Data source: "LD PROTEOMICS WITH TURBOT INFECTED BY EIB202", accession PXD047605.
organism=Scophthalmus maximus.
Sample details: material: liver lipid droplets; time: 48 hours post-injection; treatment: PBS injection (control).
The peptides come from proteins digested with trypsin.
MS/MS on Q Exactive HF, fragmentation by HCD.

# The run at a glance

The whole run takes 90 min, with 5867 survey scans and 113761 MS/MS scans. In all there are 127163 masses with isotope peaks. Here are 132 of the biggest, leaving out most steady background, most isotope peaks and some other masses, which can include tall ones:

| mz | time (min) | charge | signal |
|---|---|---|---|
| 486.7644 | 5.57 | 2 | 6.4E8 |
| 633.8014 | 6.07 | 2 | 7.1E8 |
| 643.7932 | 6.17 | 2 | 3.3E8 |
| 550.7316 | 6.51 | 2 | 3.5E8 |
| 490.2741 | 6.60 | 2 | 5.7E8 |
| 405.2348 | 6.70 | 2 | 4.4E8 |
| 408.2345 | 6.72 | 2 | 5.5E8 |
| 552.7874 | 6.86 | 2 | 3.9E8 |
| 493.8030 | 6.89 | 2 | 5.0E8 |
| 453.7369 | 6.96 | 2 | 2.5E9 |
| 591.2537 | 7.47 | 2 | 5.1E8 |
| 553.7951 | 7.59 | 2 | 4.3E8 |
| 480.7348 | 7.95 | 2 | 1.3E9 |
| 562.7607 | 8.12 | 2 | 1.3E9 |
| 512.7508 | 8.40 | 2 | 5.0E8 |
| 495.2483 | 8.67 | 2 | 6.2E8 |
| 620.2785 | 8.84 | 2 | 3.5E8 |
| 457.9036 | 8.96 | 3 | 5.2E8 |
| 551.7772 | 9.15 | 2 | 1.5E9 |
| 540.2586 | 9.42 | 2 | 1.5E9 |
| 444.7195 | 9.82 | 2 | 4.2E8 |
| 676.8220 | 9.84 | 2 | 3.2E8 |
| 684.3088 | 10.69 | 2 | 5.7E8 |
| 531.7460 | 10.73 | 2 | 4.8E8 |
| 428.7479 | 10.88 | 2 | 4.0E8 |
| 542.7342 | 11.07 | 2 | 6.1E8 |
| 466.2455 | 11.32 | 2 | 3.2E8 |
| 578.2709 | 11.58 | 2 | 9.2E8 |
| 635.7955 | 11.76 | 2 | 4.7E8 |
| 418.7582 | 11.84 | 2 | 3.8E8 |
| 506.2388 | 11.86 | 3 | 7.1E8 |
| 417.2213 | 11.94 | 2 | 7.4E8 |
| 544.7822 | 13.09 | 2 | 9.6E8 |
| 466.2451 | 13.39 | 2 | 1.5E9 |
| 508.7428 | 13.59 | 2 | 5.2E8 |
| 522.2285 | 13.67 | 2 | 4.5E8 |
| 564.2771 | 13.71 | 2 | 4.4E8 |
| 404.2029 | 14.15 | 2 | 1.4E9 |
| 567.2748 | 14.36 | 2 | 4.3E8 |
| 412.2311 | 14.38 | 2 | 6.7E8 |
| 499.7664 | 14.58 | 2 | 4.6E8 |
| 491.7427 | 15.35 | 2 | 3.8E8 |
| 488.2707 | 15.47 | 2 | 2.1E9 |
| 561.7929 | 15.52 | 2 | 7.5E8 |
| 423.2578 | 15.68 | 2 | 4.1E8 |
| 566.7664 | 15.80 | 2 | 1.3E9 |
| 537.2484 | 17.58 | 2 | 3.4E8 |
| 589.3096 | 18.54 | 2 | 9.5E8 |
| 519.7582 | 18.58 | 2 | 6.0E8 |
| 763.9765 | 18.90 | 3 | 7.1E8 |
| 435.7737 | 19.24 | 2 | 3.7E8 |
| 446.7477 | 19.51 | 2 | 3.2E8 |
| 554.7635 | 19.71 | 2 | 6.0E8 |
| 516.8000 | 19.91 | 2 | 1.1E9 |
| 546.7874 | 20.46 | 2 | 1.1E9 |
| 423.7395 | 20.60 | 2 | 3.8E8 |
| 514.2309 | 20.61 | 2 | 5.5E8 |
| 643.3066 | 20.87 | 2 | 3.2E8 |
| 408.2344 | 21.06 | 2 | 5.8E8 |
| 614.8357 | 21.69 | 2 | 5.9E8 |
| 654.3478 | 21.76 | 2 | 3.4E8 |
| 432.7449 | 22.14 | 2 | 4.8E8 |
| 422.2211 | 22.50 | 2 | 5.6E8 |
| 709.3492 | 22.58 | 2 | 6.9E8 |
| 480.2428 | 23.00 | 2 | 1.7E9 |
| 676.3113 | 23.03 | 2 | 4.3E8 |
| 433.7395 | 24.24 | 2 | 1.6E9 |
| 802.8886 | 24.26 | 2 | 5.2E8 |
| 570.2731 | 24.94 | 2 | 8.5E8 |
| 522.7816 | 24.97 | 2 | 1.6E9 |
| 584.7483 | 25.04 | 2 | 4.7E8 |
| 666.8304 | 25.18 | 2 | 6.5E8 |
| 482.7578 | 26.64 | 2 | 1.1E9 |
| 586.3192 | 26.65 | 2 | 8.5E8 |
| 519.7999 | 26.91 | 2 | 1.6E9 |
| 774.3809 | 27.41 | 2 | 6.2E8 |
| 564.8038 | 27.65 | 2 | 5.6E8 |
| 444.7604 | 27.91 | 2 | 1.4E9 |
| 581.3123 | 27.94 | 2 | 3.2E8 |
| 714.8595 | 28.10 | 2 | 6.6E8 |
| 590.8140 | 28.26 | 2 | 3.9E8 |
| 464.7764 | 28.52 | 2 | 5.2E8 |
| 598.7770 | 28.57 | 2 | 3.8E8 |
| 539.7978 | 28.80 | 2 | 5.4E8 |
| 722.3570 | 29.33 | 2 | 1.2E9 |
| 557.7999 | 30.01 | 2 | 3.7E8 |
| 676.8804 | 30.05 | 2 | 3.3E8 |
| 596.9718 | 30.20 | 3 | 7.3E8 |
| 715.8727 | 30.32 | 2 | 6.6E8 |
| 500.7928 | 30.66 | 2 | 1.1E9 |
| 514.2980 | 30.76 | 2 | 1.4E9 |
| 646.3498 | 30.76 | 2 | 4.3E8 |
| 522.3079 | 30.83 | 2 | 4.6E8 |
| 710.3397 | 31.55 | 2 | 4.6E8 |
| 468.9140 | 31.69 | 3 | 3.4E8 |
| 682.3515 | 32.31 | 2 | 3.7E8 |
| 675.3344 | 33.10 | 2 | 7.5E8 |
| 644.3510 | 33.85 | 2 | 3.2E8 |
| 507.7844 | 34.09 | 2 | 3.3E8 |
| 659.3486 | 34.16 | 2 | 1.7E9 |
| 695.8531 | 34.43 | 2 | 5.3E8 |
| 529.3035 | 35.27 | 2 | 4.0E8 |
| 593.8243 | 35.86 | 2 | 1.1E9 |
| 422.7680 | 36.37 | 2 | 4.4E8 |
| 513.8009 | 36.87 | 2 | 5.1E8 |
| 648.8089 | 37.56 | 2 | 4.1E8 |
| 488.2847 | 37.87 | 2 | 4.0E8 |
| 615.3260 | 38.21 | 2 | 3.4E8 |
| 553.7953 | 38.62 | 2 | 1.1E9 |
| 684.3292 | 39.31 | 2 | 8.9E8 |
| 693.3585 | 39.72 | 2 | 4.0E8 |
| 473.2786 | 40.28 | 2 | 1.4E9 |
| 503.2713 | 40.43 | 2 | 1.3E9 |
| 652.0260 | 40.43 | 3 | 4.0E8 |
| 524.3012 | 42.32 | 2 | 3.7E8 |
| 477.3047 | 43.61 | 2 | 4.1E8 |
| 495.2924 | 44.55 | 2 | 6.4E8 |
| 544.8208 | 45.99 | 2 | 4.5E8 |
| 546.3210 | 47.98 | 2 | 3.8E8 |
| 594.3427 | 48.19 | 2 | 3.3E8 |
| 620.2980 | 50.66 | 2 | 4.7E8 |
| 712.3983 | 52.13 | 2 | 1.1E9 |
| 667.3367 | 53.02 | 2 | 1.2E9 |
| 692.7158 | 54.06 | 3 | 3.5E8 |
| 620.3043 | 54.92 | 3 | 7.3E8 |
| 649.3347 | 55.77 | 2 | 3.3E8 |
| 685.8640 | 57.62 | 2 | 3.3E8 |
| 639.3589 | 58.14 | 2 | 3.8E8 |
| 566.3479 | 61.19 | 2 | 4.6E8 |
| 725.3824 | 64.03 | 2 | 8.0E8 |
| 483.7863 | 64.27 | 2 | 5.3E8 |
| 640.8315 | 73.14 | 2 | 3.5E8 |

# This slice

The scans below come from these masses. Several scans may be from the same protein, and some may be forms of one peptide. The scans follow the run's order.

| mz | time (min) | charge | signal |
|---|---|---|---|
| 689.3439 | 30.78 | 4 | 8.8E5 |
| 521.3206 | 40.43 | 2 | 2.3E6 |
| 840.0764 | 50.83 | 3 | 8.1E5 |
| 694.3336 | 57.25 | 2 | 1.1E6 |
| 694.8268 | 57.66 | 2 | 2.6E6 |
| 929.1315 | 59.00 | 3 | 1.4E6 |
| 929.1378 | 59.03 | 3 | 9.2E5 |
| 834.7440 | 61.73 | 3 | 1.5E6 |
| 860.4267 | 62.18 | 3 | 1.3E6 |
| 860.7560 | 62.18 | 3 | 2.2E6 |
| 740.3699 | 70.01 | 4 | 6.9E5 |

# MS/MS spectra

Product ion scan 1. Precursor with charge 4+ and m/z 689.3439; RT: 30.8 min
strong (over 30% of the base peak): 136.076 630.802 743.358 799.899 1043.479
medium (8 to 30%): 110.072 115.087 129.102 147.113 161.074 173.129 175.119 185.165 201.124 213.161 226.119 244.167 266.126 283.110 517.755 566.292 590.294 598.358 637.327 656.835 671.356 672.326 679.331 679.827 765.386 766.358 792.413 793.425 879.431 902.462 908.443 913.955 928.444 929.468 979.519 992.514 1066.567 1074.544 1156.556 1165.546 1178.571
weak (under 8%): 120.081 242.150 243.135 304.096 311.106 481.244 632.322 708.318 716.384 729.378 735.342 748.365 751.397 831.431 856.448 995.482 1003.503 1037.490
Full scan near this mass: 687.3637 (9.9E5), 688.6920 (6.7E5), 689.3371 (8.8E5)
Assignment: HQSELRPGEPEPQILDYQAQQYK (confident, 99%)
Source protein: Inactive rhomboid protein (F2P81_010461, A0A6A4SVQ3)
Labelled peaks: 110.07 is H immonium | 129.10 is y1-H2O+ | 136.08 is Y immonium | 147.11 is y1+ | 226.12 is PQ internal | 242.15 is QI internal | 243.14 is EL internal | 266.13 is b2+ | 517.76 is b9++ | 566.29 is y4+ | 630.80 is b11++ | 637.33 is y5+ | 679.33 is b12++ | 743.36 is b13++ | 748.37 is y6-NH3+ | 751.40 is b6+ | 765.39 is y6+ | 799.90 is b14++ | 856.45 is b15++ | 913.96 is b16++ | 928.44 is y7+ | 995.48 is b17++ | 1043.48 is y8+ | 1156.56 is y9+

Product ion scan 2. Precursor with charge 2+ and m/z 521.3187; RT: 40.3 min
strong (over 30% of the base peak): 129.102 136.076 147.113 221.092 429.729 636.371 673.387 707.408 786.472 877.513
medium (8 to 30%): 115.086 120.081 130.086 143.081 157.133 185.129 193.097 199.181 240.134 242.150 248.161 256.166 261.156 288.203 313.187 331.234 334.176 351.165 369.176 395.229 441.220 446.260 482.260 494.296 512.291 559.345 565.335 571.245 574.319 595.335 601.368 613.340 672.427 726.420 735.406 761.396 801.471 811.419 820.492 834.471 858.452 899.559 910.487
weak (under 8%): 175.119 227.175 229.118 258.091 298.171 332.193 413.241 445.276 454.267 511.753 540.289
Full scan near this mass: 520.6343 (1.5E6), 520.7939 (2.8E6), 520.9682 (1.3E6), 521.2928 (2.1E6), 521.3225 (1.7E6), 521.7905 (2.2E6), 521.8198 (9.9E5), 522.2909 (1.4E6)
Assignment: AAILVELANK (confident, 99%)
Source protein: Inactive rhomboid protein (F2P81_010461, A0A6A4SVQ3)
Labelled peaks: 115.09 is a2+ | 129.10 is y1-H2O+ | 130.09 is y1-NH3+ | 143.08 is b2+ | 147.11 is y1+ | 256.17 is b3+ | 261.16 is y2+ | 332.19 is y3+ | 413.24 is VELA internal | 445.28 is y4+ | 574.32 is y5+ | 673.39 is y6+ | 786.47 is y7+ | 877.51 is b9-H2O+ | 899.56 is y8+

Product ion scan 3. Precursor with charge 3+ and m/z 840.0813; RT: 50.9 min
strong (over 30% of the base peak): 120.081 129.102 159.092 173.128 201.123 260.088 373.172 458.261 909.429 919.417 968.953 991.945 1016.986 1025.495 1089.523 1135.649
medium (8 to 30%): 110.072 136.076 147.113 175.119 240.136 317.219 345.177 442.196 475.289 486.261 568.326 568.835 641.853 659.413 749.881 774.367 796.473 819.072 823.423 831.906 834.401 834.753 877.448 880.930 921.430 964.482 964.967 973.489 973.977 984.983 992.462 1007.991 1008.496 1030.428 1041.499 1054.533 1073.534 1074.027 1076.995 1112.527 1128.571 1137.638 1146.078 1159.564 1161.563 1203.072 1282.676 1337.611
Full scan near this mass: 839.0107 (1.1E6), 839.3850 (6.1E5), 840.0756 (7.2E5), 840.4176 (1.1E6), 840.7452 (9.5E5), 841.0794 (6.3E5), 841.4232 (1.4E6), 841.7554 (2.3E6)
Assignment: ISGDISQGDFSEM(ox)PELHALSAGLK (fairly confident, 90%)
Source protein: Inactive rhomboid protein (F2P81_010461, A0A6A4SVQ3)
Labelled peaks: 110.07 is H immonium | 120.08 is F immonium | 129.10 is y1-H2O+ | 147.11 is y1+ | 173.13 is a2+ | 201.12 is b2+ | 240.14 is b3-H2O+ | 260.09 is SGD internal | 317.22 is y3+ | 345.18 is a4+ | 373.17 is b4+ | 458.26 is y5-NH3+ | 475.29 is y5+ | 486.26 is b5+ | 568.33 is y11++ | 641.85 is y12++ | 659.41 is y7+ | 749.88 is y14++ | 796.47 is y8+ | 823.42 is y15++ | 834.40 is prec-NH3+++ | 877.45 is y17-CH4SO++ | 880.93 is y16++ | 909.43 is y17++ | 964.48 is y18-H2O++ | 964.97 is y18-NH3++ | 973.49 is y18++ | 984.98 is y19-CH4SO++ | 1007.99 is y19-H2O++ | 1008.50 is y19-H2O++ isotope | 1016.99 is y19++ | 1073.53 is y20++ | 1074.03 is y20++ isotope | 1135.65 is y11+ | 1159.56 is y22++ | 1203.07 is y23++ | 1282.68 is y12+

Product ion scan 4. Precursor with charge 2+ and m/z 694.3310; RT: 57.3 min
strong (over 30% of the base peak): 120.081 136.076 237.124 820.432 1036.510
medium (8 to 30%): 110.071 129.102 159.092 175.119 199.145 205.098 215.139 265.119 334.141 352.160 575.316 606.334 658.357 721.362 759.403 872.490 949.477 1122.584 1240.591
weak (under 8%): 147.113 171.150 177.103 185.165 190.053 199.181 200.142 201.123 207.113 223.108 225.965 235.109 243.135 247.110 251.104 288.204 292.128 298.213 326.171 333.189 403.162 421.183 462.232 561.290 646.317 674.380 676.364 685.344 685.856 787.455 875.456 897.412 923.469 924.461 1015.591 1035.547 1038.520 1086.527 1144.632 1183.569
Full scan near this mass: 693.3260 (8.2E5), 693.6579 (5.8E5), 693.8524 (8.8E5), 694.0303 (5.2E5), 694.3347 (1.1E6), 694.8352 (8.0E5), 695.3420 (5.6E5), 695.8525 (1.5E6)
Assignment: FGFSEVDNGFLR (fairly confident, 90%)
Source protein: Inactive rhomboid protein (F2P81_010461, A0A6A4SVQ3)
Labelled peaks: 120.08 is F immonium | 175.12 is y1+ | 177.10 is a2+ | 205.10 is b2+ | 207.11 is FS-CO internal | 235.11 is FS internal | 288.20 is y2+ | 292.13 is GFS internal | 352.16 is b3+ | 421.18 is b4-H2O+ | 606.33 is y5+ | 685.34 is prec-H2O++ | 721.36 is y6+ | 820.43 is y7+ | 949.48 is y8+ | 1036.51 is y9+ | 1183.57 is y10+ | 1240.59 is y11+
Looks chimeric with: VVVIQGDITDYNSVLEASR [z=3] - 199.15 is b2+ | 298.21 is b3+ | 333.19 is y3+ | 462.23 is y4+ | 575.32 is y5+ | 674.38 is y6+ | 875.46 is y8+ | 1038.52 is y9+

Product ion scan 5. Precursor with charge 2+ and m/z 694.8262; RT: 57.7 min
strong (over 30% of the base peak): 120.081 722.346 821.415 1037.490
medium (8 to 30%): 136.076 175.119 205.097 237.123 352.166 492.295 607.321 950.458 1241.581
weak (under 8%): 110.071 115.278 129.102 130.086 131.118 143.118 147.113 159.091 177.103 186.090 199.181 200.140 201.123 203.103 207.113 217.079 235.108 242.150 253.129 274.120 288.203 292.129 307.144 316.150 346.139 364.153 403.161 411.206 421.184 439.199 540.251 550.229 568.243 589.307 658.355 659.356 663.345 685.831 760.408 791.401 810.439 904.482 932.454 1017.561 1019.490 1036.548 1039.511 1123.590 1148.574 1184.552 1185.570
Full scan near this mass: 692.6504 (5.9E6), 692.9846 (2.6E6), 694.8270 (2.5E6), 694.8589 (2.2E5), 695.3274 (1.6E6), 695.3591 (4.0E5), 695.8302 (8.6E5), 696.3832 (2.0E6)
Compared with scan 4, this peptide measures about 0.99 Da heavier. Recurring here: that scan's b2+, b3+, y1+ and y2+. Moved by the same mass: scan 4's y5+ to 607.32, y6+ to 722.35, y7+ to 821.42, y8+ to 950.46, y9+ to 1037.49.
Assignment: FGFSEVDN(deam)GFLR (confident, 99%)
Source protein: Inactive rhomboid protein (F2P81_010461, A0A6A4SVQ3)
Labelled peaks: 120.08 is F immonium | 175.12 is y1+ | 177.10 is a2+ | 205.10 is b2+ | 207.11 is FS-CO internal | 235.11 is FS internal | 274.12 is GFS-H2O internal | 288.20 is y2+ | 292.13 is GFS internal | 316.15 is SEV internal | 346.14 is FSE-H2O internal | 352.17 is b3+ | 364.15 is FSE internal | 411.21 is a4+ | 421.18 is b4-H2O+ | 439.20 is b4+ | 492.30 is y4+ | 550.23 is b5-H2O+ | 568.24 is b5+ | 607.32 is y5+ | 722.35 is y6+ | 821.42 is y7+ | 932.45 is y8-H2O+ | 950.46 is y8+ | 1037.49 is y9+ | 1184.55 is y10+ | 1241.58 is y11+

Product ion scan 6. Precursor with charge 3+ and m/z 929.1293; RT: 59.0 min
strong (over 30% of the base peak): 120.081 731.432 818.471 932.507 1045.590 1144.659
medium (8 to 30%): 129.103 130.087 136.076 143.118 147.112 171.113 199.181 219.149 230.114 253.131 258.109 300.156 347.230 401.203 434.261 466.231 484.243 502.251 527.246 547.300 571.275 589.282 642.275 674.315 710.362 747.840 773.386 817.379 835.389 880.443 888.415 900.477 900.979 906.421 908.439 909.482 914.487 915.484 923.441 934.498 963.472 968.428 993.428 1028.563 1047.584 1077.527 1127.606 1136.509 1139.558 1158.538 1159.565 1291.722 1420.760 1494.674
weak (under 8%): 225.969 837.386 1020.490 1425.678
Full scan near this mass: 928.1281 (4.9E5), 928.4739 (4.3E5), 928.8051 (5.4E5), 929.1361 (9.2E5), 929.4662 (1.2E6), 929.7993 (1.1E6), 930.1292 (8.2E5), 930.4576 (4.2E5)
Assignment: GLETTSTYDPATQEFVLNSPTVSSIK (confident, 99%)
Source protein: Inactive rhomboid protein (F2P81_010461, A0A6A4SVQ3)
Labelled peaks: 120.08 is F immonium | 129.10 is y1-H2O+ | 130.09 is y1-NH3+ | 136.08 is Y immonium | 143.12 is a2+ | 147.11 is y1+ | 171.11 is b2+ | 230.11 is TQ internal | 258.11 is QE internal | 300.16 is b3+ | 347.23 is y3+ | 401.20 is b4+ | 434.26 is y4+ | 484.24 is b5-H2O+ | 502.25 is b5+ | 527.25 is PATQE internal | 571.28 is b6-H2O+ | 589.28 is b6+ | 674.32 is PATQEF internal | 731.43 is y7+ | 818.47 is y8+ | 835.39 is b8-H2O+ | 900.48 is y17-H2O++ | 900.98 is y17-NH3++ | 909.48 is y17++ | 914.49 is y9-H2O+ | 915.48 is y9-NH3+ | 923.44 is prec-NH3+++ | 932.51 is y9+ | 968.43 is b9+ | 1028.56 is y10-NH3+ | 1045.59 is y10+ | 1136.51 is b11+ | 1144.66 is y11+ | 1291.72 is y12+ | 1420.76 is y13+ | 1494.67 is b14+

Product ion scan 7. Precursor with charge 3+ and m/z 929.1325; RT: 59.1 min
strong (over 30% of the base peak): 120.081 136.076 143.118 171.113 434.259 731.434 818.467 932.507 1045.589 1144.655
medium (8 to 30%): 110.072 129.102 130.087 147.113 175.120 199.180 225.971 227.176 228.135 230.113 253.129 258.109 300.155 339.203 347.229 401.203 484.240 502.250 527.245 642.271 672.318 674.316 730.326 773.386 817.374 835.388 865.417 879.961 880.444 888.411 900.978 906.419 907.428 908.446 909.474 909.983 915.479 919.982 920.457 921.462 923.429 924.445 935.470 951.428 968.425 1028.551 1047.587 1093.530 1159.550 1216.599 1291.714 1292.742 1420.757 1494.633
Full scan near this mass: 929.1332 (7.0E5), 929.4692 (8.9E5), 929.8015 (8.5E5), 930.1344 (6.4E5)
The same precursor as scan 6 and at about the same time. The peaks in common include that scan's y7+, y8+, y9+, y10+, y11+, y12+, y13+ and y17++.
Assignment: GLETTSTYDPATQEFVLNSPTVSSIK (confident, 99%)
Source protein: Inactive rhomboid protein (F2P81_010461, A0A6A4SVQ3)
Labelled peaks: 120.08 is F immonium | 129.10 is y1-H2O+ | 130.09 is y1-NH3+ | 136.08 is Y immonium | 143.12 is a2+ | 147.11 is y1+ | 171.11 is b2+ | 228.14 is LN internal | 230.11 is TQ internal | 258.11 is QE internal | 300.16 is b3+ | 347.23 is y3+ | 401.20 is b4+ | 434.26 is y4+ | 484.24 is b5-H2O+ | 502.25 is b5+ | 527.25 is PATQE internal | 672.32 is b7-H2O+ | 674.32 is PATQEF internal | 731.43 is y7+ | 818.47 is y8+ | 835.39 is b8-H2O+ | 900.98 is y17-NH3++ | 909.47 is y17++ | 909.98 is y17++ isotope | 915.48 is y9-NH3+ | 932.51 is y9+ | 968.43 is b9+ | 1028.55 is y10-NH3+ | 1045.59 is y10+ | 1144.66 is y11+ | 1291.71 is y12+ | 1420.76 is y13+

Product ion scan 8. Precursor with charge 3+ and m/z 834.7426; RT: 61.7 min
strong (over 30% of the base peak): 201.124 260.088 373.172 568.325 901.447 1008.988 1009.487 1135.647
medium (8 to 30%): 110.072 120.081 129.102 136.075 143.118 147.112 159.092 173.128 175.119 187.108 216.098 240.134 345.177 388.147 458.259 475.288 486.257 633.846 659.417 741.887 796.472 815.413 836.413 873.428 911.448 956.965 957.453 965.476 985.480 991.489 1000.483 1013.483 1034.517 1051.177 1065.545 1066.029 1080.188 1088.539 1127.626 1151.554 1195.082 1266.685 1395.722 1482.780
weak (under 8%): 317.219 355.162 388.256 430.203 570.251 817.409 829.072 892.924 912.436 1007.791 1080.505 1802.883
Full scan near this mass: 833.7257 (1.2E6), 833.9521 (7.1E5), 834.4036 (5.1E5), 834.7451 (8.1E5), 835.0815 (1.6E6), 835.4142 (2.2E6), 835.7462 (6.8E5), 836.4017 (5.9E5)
Compared with scan 3, this peptide measures about 16.02 Da lighter. Recurring here: scan 3's b5+, y1+, y3+, y5+, y7+, y8+, y11+ and y11++. Moved by the same mass, divided by the ion's charge: scan 3's y12+ to 1266.69, y12++ to 633.85, y14++ to 741.89, y15++ to 815.41, y18++ to 965.48.
Assignment: ISGDISQGDFSEMPELHALSAGLK (confident, 99%)
Source protein: Inactive rhomboid protein (F2P81_010461, A0A6A4SVQ3)
Labelled peaks: 110.07 is H immonium | 120.08 is F immonium | 129.10 is y1-H2O+ | 147.11 is y1+ | 173.13 is a2+ | 201.12 is b2+ | 216.10 is SQ internal | 240.13 is b3-H2O+ | 260.09 is SGD internal | 317.22 is y3+ | 345.18 is a4+ | 355.16 is b4-H2O+ | 373.17 is b4+ | 388.15 is SQGD internal | 388.26 is y4+ | 458.26 is y5-NH3+ | 475.29 is y5+ | 486.26 is b5+ | 568.33 is y11++ | 633.85 is y12++ | 659.42 is y7+ | 741.89 is y14++ | 796.47 is y8+ | 815.41 is y15++ | 829.07 is prec-NH3+++ | 892.92 is y17-NH3++ | 901.45 is y17++ | 956.97 is y18-NH3++ | 965.48 is y18++ | 1000.48 is y19-NH3++ | 1008.99 is y19++ | 1009.49 is y19++ isotope | 1065.55 is y20++ | 1135.65 is y11+ | 1151.55 is y22++ | 1195.08 is y23++ | 1266.69 is y12+ | 1395.72 is y13+ | 1482.78 is y14+

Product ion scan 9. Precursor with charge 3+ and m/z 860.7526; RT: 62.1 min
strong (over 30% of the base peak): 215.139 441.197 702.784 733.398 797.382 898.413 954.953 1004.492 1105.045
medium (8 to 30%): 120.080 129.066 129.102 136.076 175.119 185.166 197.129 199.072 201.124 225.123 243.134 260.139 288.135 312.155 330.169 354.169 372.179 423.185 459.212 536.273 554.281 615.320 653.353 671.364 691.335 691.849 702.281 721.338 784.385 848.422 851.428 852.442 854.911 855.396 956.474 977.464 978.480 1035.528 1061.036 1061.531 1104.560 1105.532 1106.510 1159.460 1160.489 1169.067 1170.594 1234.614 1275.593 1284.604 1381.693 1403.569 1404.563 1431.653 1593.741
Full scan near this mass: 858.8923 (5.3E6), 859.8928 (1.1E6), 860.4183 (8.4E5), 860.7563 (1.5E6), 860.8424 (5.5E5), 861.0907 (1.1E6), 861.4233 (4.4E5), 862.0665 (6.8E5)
Assignment: EIESLVLSDPDFKEEDPNFLSR as its M+1 isotope (confident, 99%)
Source protein: Inactive rhomboid protein (F2P81_010461, A0A6A4SVQ3)
Labelled peaks: 120.08 is F immonium | 175.12 is y1+ | 201.12 is SL internal | 215.14 is a2+ | 225.12 is b2-H2O+ | 243.13 is b2+ | 312.16 is IES-H2O internal | 330.17 is IES internal | 354.17 is b3-H2O+ | 372.18 is b3+ | 441.20 is b4-H2O+ | 459.21 is b4+ | 554.28 is b5-H2O+ | 653.35 is b6-H2O+ | 671.36 is b6+ | 691.34 is y11++ | 733.40 is y6+ | 797.38 is y13++ | 848.42 is y7+ | 854.91 is y14++ | 898.41 is y15++ | 954.95 is y16++ | 977.46 is y8+ | 1004.49 is y17++ | 1061.04 is y18++ | 1061.53 is y18++ isotope | 1104.56 is y19++ | 1106.51 is y9+ | 1169.07 is y20++ | 1234.61 is y10+ | 1381.69 is y11+ | 1593.74 is y13+

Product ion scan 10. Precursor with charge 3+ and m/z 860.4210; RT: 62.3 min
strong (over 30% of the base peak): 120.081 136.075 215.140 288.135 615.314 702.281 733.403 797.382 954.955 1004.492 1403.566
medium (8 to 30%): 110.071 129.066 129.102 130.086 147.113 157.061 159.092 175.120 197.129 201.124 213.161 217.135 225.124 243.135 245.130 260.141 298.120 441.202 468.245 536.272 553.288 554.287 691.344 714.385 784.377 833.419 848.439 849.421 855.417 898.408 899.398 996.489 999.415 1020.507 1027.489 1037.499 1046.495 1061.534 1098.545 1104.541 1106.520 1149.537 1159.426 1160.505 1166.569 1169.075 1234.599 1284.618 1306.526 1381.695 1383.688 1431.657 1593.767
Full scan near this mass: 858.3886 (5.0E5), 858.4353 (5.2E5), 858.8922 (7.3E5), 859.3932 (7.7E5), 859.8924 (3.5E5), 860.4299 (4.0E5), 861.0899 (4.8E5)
Assignment: EIESLVLSDPDFKEEDPNFLSR (confident, 99%)
Source protein: Inactive rhomboid protein (F2P81_010461, A0A6A4SVQ3)
Labelled peaks: 120.08 is F immonium | 175.12 is y1+ | 201.12 is SL internal | 213.16 is LV internal | 215.14 is a2+ | 225.12 is b2-H2O+ | 243.14 is b2+ | 245.13 is y2-NH3+ | 441.20 is b4-H2O+ | 554.29 is b5-H2O+ | 691.34 is y11++ | 733.40 is y6+ | 797.38 is y13++ | 848.44 is y7+ | 898.41 is y15++ | 954.96 is y16++ | 1004.49 is y17++ | 1104.54 is y19++ | 1106.52 is y9+ | 1169.08 is y20++ | 1234.60 is y10+ | 1381.70 is y11+ | 1593.77 is y13+

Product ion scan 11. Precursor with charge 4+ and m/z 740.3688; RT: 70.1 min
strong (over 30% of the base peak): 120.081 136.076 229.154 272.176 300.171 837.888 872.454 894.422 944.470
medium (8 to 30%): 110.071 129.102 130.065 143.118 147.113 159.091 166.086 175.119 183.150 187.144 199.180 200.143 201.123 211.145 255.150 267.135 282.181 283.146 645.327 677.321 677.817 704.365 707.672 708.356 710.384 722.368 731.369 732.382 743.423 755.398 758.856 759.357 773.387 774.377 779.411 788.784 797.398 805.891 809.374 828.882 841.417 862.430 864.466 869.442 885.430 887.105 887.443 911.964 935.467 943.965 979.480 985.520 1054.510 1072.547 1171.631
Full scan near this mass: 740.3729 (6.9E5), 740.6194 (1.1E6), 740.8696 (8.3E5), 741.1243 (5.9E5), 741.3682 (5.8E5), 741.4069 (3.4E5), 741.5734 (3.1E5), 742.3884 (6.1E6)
Assignment: WLPLAESFQVIGTYAQTEM(ox)GHGTHLR (fairly confident, 90%)
Source protein: a variant or close relative of Inactive rhomboid protein (F2P81_010461, A0A6A4SVQ3)
Labelled peaks: 110.07 is H immonium | 120.08 is F immonium | 136.08 is Y immonium | 159.09 is W immonium | 175.12 is y1+ | 183.15 is LP-CO internal | 211.15 is LP internal | 272.18 is a2+ | 282.18 is PLA internal | 300.17 is b2+ | 645.33 is PLAESF internal | 677.32 is y12++ | 677.82 is y12++ isotope | 710.38 is b6+ | 758.86 is y13++ | 759.36 is y13++ isotope | 779.41 is b7-H2O+ | 805.89 is y15-CH4SO++ | 809.37 is y14++ | 828.88 is y15-H2O++ | 837.89 is y15++ | 862.43 is y16-CH4SO++ | 885.43 is y16-H2O++ | 887.11 is y24+++ | 887.44 is y24+++ isotope | 894.42 is y16++ | 911.96 is y17-CH4SO++ | 943.97 is y17++ | 944.47 is y17++ isotope | 1072.55 is b9+

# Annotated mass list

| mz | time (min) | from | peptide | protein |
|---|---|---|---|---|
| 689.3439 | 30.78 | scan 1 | HQSELRPGEPEPQILDYQAQQYK | Inactive rhomboid protein (A0A6A4SVQ3) |
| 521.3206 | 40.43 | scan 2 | AAILVELANK | Inactive rhomboid protein (A0A6A4SVQ3) |
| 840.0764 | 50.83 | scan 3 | ISGDISQGDFSEM(ox)PELHALSAGLK | Inactive rhomboid protein (A0A6A4SVQ3) |
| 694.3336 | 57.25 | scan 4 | FGFSEVDNGFLR | Inactive rhomboid protein (A0A6A4SVQ3) |
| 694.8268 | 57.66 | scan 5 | FGFSEVDN(deam)GFLR | Inactive rhomboid protein (A0A6A4SVQ3) |
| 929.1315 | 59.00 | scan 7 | GLETTSTYDPATQEFVLNSPTVSSIK | Inactive rhomboid protein (A0A6A4SVQ3) |
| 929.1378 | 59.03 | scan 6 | GLETTSTYDPATQEFVLNSPTVSSIK | Inactive rhomboid protein (A0A6A4SVQ3) |
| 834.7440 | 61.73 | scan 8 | ISGDISQGDFSEMPELHALSAGLK | Inactive rhomboid protein (A0A6A4SVQ3) |
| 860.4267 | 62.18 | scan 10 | EIESLVLSDPDFKEEDPNFLSR | Inactive rhomboid protein (A0A6A4SVQ3) |
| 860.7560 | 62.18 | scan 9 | EIESLVLSDPDFKEEDPNFLSR as its M+1 isotope | Inactive rhomboid protein (A0A6A4SVQ3) |
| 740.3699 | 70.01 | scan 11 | WLPLAESFQVIGTYAQTEM(ox)GHGTHLR | a variant or close relative of Inactive rhomboid protein (A0A6A4SVQ3) |

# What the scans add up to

- Scans 1, 2, 3, 4, 5, 6, 7, 8, 9, 10 and 11: 7 peptides of Inactive rhomboid protein (F2P81_010461, A0A6A4SVQ3) or of its close relatives.